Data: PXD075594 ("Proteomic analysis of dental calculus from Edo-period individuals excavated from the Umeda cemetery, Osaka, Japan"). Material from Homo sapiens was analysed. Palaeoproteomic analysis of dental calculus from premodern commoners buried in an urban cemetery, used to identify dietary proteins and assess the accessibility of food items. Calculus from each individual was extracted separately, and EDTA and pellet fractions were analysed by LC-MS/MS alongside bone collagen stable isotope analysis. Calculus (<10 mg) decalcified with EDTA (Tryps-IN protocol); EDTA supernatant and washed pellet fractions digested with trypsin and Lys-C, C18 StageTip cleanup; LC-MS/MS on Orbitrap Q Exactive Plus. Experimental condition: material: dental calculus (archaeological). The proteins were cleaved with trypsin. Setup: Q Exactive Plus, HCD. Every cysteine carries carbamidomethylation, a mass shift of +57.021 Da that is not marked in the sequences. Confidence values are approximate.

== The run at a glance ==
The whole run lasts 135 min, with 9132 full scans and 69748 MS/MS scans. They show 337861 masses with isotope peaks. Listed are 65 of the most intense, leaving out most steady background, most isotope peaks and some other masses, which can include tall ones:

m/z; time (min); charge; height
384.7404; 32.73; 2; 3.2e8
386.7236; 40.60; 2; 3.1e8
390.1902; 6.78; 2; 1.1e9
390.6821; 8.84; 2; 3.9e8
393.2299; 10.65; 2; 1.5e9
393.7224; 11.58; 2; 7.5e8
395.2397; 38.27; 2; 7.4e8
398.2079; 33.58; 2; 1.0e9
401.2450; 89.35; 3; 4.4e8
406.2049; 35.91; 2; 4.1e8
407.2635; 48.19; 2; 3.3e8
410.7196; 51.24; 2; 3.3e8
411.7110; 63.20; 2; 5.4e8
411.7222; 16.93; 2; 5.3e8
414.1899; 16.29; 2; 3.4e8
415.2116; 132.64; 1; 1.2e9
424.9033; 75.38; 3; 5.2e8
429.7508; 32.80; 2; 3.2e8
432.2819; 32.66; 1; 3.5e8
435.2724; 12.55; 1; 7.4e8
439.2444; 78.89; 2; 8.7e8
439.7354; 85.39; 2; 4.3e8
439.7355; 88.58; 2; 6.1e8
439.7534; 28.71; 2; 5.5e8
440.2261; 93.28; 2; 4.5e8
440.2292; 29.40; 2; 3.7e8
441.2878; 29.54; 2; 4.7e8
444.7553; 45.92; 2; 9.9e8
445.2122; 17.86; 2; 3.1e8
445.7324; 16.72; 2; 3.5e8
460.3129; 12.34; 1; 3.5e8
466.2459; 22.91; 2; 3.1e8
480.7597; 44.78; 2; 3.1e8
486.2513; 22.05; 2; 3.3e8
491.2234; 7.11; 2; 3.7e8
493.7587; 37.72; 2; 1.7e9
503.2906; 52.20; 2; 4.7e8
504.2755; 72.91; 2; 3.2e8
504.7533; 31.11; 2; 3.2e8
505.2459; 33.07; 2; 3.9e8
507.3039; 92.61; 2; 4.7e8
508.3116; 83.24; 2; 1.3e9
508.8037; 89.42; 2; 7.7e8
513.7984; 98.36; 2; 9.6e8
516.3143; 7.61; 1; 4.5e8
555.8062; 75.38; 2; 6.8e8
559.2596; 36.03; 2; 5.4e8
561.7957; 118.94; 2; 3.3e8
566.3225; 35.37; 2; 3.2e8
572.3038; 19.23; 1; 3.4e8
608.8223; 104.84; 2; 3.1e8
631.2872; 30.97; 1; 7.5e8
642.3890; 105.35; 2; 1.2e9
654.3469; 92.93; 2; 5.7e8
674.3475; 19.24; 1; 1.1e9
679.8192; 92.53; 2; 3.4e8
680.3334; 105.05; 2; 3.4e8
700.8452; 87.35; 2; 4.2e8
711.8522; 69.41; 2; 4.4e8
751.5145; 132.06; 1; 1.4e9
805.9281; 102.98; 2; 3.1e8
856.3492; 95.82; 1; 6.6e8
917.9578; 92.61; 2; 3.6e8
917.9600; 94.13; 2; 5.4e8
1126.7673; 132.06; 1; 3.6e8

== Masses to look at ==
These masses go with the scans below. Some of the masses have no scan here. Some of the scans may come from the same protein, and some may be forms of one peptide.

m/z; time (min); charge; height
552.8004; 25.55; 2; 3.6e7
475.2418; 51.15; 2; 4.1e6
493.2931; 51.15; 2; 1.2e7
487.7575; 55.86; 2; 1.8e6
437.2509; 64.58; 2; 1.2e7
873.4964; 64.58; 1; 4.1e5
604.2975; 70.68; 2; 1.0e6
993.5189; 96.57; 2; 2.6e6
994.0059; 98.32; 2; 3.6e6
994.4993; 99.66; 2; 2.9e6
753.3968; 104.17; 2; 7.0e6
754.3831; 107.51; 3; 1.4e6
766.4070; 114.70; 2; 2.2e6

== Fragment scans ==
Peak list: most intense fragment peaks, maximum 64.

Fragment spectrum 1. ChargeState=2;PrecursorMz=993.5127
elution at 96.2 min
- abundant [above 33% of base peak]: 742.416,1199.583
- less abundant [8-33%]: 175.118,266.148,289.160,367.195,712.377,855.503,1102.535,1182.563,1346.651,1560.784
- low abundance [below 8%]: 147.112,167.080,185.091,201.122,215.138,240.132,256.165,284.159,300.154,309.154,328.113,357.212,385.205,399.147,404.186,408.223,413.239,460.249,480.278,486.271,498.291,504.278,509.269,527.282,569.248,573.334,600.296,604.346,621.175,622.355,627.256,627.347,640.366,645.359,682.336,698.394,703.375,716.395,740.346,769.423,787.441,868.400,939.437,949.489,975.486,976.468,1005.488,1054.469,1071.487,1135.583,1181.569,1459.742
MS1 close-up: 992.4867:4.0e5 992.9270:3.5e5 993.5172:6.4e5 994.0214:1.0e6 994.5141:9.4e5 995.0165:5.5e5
Likeliest peptide: AAPSVTLFPPSSEELQANK (high, 99%)
Protein: Immunoglobulin lambda constant 2 (IGLC2, P0DOY2) (or a close relative)
Peak assignments: y(11) at 1199.583; y(12) at 1346.651; int(PSV-H2O) at 266.148; y(10) at 1102.535; y(11)-NH3 at 1182.563; y(14) at 1560.784; int(PS) at 185.091; int(PSV) at 284.159; b(7)-H2O at 622.355; int(PSVT) at 385.205; int(PSVTLF) at 645.359; y(11)-H2O at 1181.569; int(PS-H2O) at 167.080; b(8)-H2O at 769.423; y(18)-NH3^2 at 949.489; y(1) at 147.112; int(PSVTL) at 498.291; b(5)-H2O at 408.223; b(8) at 787.441; y(5) at 573.334; int(VT) at 201.122; b(4)-H2O at 309.154; int(TL) at 215.138; int(PPSSEE) at 627.256; y(13) at 1459.742; b(7) at 640.366; y(9) at 1005.488; y(11)^2 at 600.296; b(6)-H2O at 509.269; b(6) at 527.282; b(3) at 240.132; y(4) at 460.249

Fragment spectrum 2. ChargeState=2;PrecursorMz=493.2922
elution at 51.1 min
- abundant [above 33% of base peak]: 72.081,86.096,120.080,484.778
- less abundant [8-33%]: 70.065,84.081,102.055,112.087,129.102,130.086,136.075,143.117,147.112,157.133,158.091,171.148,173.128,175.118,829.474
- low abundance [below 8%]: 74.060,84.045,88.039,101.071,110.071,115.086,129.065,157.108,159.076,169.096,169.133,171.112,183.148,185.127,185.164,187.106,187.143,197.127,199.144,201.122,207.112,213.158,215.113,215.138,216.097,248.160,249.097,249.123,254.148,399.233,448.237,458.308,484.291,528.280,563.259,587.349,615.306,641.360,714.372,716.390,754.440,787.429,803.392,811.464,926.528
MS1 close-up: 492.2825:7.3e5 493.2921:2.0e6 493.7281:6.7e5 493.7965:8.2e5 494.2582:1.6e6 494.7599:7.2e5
Likeliest peptide: RLEELLGR (fairly high, 90%)
Peak assignments: immonium L/I at 86.096; p-NH3^2 at 484.778; y(1) at 175.118; immonium E at 102.055; y(1)-NH3 at 158.091; y(7) at 829.474; immonium R-NH3 at 112.087; b(5) at 641.360; immonium E-H2O at 84.045; y(6) at 716.390; b(6) at 754.440; y(4) at 458.308; b(7) at 811.464; b(4) at 528.280; y(2)-NH3 at 215.113; y(1)-H2O at 157.108; y(5) at 587.349; p-H2O^2 at 484.291; b(3) at 399.233

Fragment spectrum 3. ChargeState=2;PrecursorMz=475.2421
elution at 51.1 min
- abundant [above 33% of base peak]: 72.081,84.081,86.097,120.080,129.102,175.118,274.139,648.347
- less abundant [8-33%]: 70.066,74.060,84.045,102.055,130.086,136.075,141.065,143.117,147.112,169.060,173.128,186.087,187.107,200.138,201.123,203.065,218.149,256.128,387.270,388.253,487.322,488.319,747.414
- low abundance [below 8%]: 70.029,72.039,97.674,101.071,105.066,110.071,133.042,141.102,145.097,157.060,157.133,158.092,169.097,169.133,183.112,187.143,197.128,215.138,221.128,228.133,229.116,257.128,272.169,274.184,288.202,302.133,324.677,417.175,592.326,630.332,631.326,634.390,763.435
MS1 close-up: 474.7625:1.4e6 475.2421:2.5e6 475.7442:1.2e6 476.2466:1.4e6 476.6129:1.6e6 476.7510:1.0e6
Likeliest peptide: SN(deam)VCTLVR (high, 98%)
Protein: Neutrophil elastase (ELANE, P08246)
Peak assignments: y(5) at 648.347; immonium L/I at 86.097; immonium V at 72.081; y(1) at 175.118; a(3) at 274.139; y(4) at 488.319; b(2) at 203.065; y(6) at 747.414; immonium T at 74.060; y(3) at 387.270; int(TL) at 215.138; y(2) at 274.184; y(1)-NH3 at 158.092; b(3) at 302.133; y(5)^2 at 324.677; immonium C(cam) at 133.042; int(TL-H2O) at 197.128; int(TL-CO) at 187.143; y(5)-NH3 at 631.326; y(5)-H2O at 630.332

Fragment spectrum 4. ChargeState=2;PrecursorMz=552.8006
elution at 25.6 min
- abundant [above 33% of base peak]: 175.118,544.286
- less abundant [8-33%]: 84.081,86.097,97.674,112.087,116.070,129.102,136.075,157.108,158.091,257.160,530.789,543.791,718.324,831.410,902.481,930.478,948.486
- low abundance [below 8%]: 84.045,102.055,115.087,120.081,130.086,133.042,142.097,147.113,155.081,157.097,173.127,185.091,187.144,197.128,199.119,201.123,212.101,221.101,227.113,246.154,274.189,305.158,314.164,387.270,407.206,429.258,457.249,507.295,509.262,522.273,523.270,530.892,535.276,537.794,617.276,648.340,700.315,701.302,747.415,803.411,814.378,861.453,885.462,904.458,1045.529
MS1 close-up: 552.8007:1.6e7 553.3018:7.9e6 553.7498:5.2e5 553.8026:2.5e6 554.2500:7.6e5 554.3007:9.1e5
Relative to scan 3, this peptide measures about 155.12 Da heavier. Shared peaks include scan 3's y(1), y(2), y(3), y(5) and y(6). Moved by the same mass: that scan's b(3) to 457.249 (b(4) here).
Likeliest peptide: RSNVCTLVR (high, 99%)
Protein: Neutrophil elastase (ELANE, P08246)
Peak assignments: p-NH3^2 at 544.286; y(1) at 175.118; immonium L/I at 86.097; b(8) at 930.478; b(7) at 831.410; y(8) at 948.486; a(8) at 902.481; p-H2O^2 at 543.791; b(6) at 718.324; y(2)-NH3 at 257.160; immonium R-NH3 at 112.087; y(1)-NH3 at 158.091; y(1)-H2O at 157.108; y(7) at 861.453; y(5) at 648.340; a(7) at 803.411; b(7)-NH3 at 814.378; b(6)-H2O at 700.315; y(3) at 387.270; b(5) at 617.276; b(4) at 457.249; y(6) at 747.415; b(6)-NH3 at 701.302; b(7)-H2O^2 at 407.206; immonium C(cam) at 133.042; b(2)-NH3 at 227.113; y(2) at 274.189

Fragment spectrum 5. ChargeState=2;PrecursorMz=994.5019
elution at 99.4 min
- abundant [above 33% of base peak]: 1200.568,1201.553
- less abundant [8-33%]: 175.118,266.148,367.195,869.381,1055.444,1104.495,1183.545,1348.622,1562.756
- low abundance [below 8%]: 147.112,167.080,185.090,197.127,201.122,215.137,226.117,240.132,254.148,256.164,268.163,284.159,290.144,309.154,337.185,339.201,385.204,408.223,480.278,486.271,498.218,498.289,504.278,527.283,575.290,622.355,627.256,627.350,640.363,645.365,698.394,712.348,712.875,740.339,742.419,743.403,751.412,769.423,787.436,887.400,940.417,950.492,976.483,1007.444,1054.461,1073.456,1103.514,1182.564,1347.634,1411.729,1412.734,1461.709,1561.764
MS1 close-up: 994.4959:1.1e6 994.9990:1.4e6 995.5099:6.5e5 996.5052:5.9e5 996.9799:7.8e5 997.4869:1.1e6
Against scan 1, the neutral mass is about 1.98 Da heavier. The peaks in common include scan 1's b(3), b(6), b(7), b(8) and y(1). Moved by the same mass: that scan's y(9) to 1007.444, y(10) to 1104.495, y(11) to 1201.553, y(12) to 1348.622, y(13) to 1461.709.
Likeliest peptide: AAPSVTLFPPSSEELQ(deam)AN(deam)K (fairly high, 85%)
Protein: Immunoglobulin lambda constant 2 (IGLC2, P0DOY2) (or a close relative)
Peak assignments: y(11) at 1201.553; y(12) at 1348.622; int(PSV-H2O) at 266.148; y(10) at 1104.495; y(14) at 1562.756; y(11)-H2O at 1183.545; int(PSVT) at 385.204; int(PS-H2O) at 167.080; b(5)-H2O at 408.223; b(7)-H2O at 622.355; int(PS) at 185.090; y(1) at 147.112; int(PSV) at 284.159; b(8)-H2O at 769.423; int(VT) at 201.122; y(13) at 1461.709; int(PSVTL) at 498.289; b(4)-H2O at 309.154; b(8) at 787.436; int(TL) at 215.137; y(9) at 1007.444; b(7) at 640.363; b(6) at 527.283; int(PPSSEE) at 627.256; int(PPSSE) at 498.218; b(3) at 240.132; int(TL-H2O) at 197.127

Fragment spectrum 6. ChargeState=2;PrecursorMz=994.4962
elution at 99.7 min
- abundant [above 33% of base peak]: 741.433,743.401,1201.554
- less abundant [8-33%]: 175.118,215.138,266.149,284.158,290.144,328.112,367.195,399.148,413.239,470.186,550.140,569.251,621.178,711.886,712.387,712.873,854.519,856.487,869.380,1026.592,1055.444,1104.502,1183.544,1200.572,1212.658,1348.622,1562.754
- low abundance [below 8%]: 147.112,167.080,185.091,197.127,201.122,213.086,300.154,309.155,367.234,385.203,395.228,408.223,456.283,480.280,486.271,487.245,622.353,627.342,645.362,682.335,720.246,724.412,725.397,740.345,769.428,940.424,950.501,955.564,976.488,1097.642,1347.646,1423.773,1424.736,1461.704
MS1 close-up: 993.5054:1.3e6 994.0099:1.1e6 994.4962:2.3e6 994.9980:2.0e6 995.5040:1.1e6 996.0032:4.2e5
The same precursor as scan 5 and at about the same time. The peaks in common include scan 5's y(1), y(10), y(11), y(12), y(13) and y(14).
Likeliest peptide: AAPSVTLFPPSSEELQ(deam)AN(deam)K (medium, 80%)
Protein: Immunoglobulin lambda constant 2 (IGLC2, P0DOY2) (or a close relative), if the peptide is right
Peak assignments: y(11) at 1201.554; y(12) at 1348.622; int(PSV-H2O) at 266.149; y(10) at 1104.502; y(14) at 1562.754; y(11)-H2O at 1183.544; int(PSV) at 284.158; b(7)-H2O at 622.353; b(5)-H2O at 408.223; y(13) at 1461.704; y(1) at 147.112; b(8)-H2O at 769.428; int(PSVTLF) at 645.362; b(4)-H2O at 309.155

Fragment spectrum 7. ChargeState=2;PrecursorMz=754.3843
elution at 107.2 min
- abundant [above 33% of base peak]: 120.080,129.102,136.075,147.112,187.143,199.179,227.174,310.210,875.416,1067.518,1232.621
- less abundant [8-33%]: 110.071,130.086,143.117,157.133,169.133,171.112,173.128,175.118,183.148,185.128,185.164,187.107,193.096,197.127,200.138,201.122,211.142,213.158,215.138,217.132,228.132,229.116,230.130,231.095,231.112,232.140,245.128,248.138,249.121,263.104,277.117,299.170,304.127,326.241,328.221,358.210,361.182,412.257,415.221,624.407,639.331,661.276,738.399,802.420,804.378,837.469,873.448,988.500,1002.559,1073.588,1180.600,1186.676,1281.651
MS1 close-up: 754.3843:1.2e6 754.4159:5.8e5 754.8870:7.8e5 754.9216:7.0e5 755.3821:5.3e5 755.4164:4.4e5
Likeliest peptide: QFPFLASIQN(deam)Q(deam)GR (medium, 75%) / QFPFLASIQ(deam)NQ(deam)GR (very low, 25%)
Too few site-determining ions to place the modification firmly.
Protein: Azurocidin (AZU1, P20160)
Peak assignments for the leading candidate: immonium F at 120.080; y(11) at 1232.621; y(8) at 875.416; y(1) at 175.118; a(2) at 248.138; y(9) at 988.500; y(7) at 804.378; int(PFL) at 358.210; y(3) at 361.182; y(2) at 232.140

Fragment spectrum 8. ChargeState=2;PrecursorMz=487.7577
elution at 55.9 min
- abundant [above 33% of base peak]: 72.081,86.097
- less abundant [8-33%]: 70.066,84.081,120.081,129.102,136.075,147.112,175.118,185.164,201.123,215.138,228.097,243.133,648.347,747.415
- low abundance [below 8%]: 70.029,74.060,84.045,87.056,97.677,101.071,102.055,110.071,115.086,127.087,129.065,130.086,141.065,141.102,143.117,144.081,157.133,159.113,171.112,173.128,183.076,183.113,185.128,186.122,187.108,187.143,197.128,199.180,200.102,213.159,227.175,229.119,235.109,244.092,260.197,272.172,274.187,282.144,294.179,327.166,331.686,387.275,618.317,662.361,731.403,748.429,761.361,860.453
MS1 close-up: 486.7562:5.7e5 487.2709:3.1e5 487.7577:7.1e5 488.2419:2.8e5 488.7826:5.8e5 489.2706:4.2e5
Compared with scan 3, this peptide measures about 25.03 Da heavier. Shared peaks include that scan's y(1), y(2), y(5) and y(6). Shifted by that mass: that scan's b(2) to 228.097, b(3) to 327.166.
Likeliest peptide: (+26)-SNVCTLVR (fairly high, 85%)
Protein: Neutrophil elastase (ELANE, P08246)
Peak assignments: immonium L/I at 86.097; immonium V at 72.081; b(2) at 228.097; y(1) at 175.118; y(5) at 648.347; y(6) at 747.415; b(3) at 327.166; a(2) at 200.102; y(2) at 274.187; immonium T at 74.060; immonium N at 87.056

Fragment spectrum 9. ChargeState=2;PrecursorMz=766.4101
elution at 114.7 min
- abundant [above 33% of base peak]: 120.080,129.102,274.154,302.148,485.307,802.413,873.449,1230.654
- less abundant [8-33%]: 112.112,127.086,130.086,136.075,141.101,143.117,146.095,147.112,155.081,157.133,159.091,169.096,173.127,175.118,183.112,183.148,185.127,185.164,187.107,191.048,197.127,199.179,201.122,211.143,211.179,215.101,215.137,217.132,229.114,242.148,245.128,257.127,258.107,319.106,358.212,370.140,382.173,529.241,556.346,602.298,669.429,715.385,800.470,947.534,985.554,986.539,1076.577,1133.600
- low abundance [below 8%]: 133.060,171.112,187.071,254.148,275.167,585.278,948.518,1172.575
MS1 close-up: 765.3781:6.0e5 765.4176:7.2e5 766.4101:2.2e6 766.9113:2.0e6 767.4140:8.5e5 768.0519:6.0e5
Likeliest peptide: (+26)-QFPFLASIQNQGR (fairly high, 85%)
Protein: Azurocidin (AZU1, P20160)
Peak assignments: y(11) at 1230.654; a(2) at 274.154; immonium F at 120.080; y(8) at 873.449; y(7) at 802.413; b(2) at 302.148; y(9) at 986.539; a(1) at 127.086; int(SI) at 201.122; y(1) at 175.118; int(FP) at 245.128; int(FP-CO) at 217.132; int(IQ) at 242.148; y(10) at 1133.600; b(3)-NH3 at 382.173; int(SI-CO) at 173.127; b(4)-NH3 at 529.241; y(5) at 602.298; b(1) at 155.081; int(PFL) at 358.212; y(6) at 715.385; int(LA-CO) at 157.133; int(LA) at 185.127; int(SI-H2O) at 183.112

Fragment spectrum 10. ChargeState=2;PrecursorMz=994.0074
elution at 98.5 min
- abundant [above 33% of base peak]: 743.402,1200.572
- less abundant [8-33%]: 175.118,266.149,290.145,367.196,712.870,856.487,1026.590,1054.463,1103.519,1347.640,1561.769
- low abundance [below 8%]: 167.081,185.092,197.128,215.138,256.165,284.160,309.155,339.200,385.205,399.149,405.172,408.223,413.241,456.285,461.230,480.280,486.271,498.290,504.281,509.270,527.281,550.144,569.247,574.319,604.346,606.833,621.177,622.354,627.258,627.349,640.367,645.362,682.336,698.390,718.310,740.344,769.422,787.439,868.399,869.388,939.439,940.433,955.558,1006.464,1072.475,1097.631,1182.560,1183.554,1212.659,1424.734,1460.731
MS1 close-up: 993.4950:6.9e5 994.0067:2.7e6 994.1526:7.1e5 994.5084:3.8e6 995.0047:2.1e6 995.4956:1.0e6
Relative to scan 5, the neutral mass is about 0.99 Da lighter. Recurring here: that scan's b(6), b(7) and b(8). Shifted by that mass: scan 5's y(9) to 1006.464, y(10) to 1103.519, y(11) to 1200.572, y(12) to 1347.640, y(13) to 1460.731.
Likeliest peptide: AAPSVTLFPPSSEELQAN(deam)K (low, 55%) / AAPSVTLFPPSSEELQ(deam)ANK (very low, 30%)
Too few site-determining ions to place the modification firmly.
Protein: Immunoglobulin lambda constant 2 (IGLC2, P0DOY2) (or a close relative)
Peak assignments for the leading candidate: y(11) at 1200.572; y(12) at 1347.640; int(PSV-H2O) at 266.149; y(10) at 1103.519; y(14) at 1561.769; b(7)-H2O at 622.354; y(11)-NH3 at 1183.554; int(PSVT) at 385.205; y(11)-H2O at 1182.560; int(PSV) at 284.160; b(5)-H2O at 408.223; b(8)-H2O at 769.422; int(PSVTLF) at 645.362; int(PSVTL) at 498.290; y(13) at 1460.731; b(8) at 787.439; b(4)-H2O at 309.155; b(7) at 640.367; y(9) at 1006.464; int(PPSSEE) at 627.258; y(5) at 574.319; b(6)-H2O at 509.270; b(6) at 527.281; y(4) at 461.230

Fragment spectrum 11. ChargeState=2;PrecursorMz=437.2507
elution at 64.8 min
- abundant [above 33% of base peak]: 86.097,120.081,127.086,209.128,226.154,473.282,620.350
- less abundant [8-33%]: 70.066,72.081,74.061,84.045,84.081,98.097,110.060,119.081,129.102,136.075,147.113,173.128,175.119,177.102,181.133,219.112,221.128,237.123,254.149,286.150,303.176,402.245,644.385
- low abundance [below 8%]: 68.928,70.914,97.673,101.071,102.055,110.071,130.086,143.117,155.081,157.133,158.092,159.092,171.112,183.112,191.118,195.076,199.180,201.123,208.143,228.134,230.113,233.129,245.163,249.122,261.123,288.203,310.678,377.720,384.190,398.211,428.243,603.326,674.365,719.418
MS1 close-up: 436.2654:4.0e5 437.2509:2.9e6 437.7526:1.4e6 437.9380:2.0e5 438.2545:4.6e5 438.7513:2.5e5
Likeliest peptide: (+26)-QVFAVQR (fairly high, 85%)
Protein: Neutrophil elastase (ELANE, P08246)
Peak assignments: y(5) at 620.350; immonium F at 120.081; a(2) at 226.154; y(4) at 473.282; a(1) at 127.086; y(1) at 175.119; immonium V at 72.081; y(3) at 402.245; b(2) at 254.149; b(2)-NH3 at 237.123; y(2)-NH3 at 286.150; y(2) at 303.176; immonium Q-NH3 at 84.045; int(FA) at 219.112; b(3)-NH3 at 384.190; b(1) at 155.081; int(AV-CO) at 143.117; int(FA-CO) at 191.118; immonium Q at 101.071; int(AV) at 171.112; int(VQ) at 228.134; y(5)-NH3 at 603.326; y(1)-NH3 at 158.092; p-H2O^2 at 428.243; y(6) at 719.418; y(5)^2 at 310.678

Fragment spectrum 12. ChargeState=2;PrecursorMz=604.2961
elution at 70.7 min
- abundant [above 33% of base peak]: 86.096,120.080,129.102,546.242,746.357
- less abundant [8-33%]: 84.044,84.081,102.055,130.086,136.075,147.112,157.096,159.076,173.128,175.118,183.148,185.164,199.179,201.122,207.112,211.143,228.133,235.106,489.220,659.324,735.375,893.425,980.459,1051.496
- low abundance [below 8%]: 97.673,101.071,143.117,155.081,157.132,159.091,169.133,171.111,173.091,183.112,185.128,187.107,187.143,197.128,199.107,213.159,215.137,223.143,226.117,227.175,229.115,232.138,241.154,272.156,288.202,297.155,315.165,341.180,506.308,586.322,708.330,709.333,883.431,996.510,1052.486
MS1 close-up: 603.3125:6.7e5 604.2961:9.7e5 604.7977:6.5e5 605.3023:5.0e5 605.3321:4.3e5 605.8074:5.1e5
Likeliest peptide: GVASFSLGPCGR (high, 99%)
Protein: Azurocidin (AZU1, P20160)
Peak assignments: immonium L/I at 86.096; a(2) at 129.102; immonium F at 120.080; y(5) at 546.242; y(7) at 746.357; b(2) at 157.096; int(SL) at 201.122; y(1) at 175.118; y(6) at 659.324; y(9) at 980.459; y(8) at 893.425; y(4) at 489.220; int(SL-CO) at 173.128; y(10) at 1051.496; b(3) at 228.133; int(AS) at 159.076; int(SF-CO) at 207.112; int(SF) at 235.106; int(SL-H2O) at 183.112; int(VA) at 171.111; int(VA-CO) at 143.117; b(4)-H2O at 297.155; y(2) at 232.138; int(GP) at 155.081; b(4) at 315.165

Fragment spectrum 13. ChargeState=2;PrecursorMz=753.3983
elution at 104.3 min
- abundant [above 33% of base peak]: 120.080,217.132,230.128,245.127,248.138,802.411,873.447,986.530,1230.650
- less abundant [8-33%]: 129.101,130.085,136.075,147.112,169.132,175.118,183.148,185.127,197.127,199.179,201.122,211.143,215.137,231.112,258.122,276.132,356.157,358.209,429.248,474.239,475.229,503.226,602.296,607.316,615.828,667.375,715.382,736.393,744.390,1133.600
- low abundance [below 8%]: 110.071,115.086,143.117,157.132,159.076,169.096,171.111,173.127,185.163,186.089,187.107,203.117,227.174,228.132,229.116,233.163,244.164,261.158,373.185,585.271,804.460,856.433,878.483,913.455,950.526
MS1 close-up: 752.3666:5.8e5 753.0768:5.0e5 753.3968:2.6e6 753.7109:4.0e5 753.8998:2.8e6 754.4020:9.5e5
Compared with scan 9, this peptide measures about 26.02 Da lighter. The peaks in common include scan 9's y(1), y(5), y(6), y(7), y(8), y(9), y(10) and y(11). Shifted by that mass: scan 9's b(2) to 276.132.
Likeliest peptide: QFPFLASIQNQGR (high, 99%)
Protein: Azurocidin (AZU1, P20160)
Peak assignments: y(11) at 1230.650; y(8) at 873.447; y(7) at 802.411; immonium F at 120.080; a(2) at 248.138; y(9) at 986.530; int(FP) at 245.127; int(FP-CO) at 217.132; y(5) at 602.296; b(2)-H2O at 258.122; b(3)-NH3 at 356.157; int(PFL) at 358.209; y(1) at 175.118; y(6) at 715.382; y(10) at 1133.600; b(4)-NH3 at 503.226; b(2) at 276.132; int(SI) at 201.122; p-H2O^2 at 744.390; y(11)^2 at 615.828; int(PFLA) at 429.248; y(11)-NH3^2 at 607.316; y(4) at 474.239; int(LA) at 185.127; int(SI-CO) at 173.127; int(LA-CO) at 157.132; int(FL-CO) at 233.163; y(5)-NH3 at 585.271; int(FL) at 261.158; int(AS) at 159.076; b(3) at 373.185

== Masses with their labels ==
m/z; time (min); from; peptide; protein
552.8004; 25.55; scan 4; RSNVCTLVR; ELANE
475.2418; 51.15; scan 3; SN(deam)VCTLVR; ELANE
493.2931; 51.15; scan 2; RLEELLGR; -
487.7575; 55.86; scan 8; (+26)-SNVCTLVR; ELANE
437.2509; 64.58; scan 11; (+26)-QVFAVQR; ELANE
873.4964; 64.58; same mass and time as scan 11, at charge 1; (+26)-QVFAVQR; ELANE
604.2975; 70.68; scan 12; GVASFSLGPCGR; AZU1
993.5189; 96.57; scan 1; AAPSVTLFPPSSEELQANK; IGLC2 (or a close relative)
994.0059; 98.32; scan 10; AAPSVTLFPPSSEELQAN(deam)K (site uncertain); IGLC2 (or a close relative)
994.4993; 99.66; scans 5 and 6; AAPSVTLFPPSSEELQ(deam)AN(deam)K; IGLC2 (or a close relative)
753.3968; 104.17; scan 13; QFPFLASIQNQGR; AZU1
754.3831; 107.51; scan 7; QFPFLASIQN(deam)Q(deam)GR (site uncertain); AZU1
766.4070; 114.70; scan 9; (+26)-QFPFLASIQNQGR; AZU1

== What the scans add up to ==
- Scans 3, 4, 8 and 11: 3 peptides of Neutrophil elastase (ELANE, P08246). These scans cover residues 97-103 and 183-191 of its 267 residues.
- Scans 7, 9, 12 and 13: 2 peptides of Azurocidin (AZU1, P20160). These scans cover residues 37-49 and 213-224 of its 251 residues.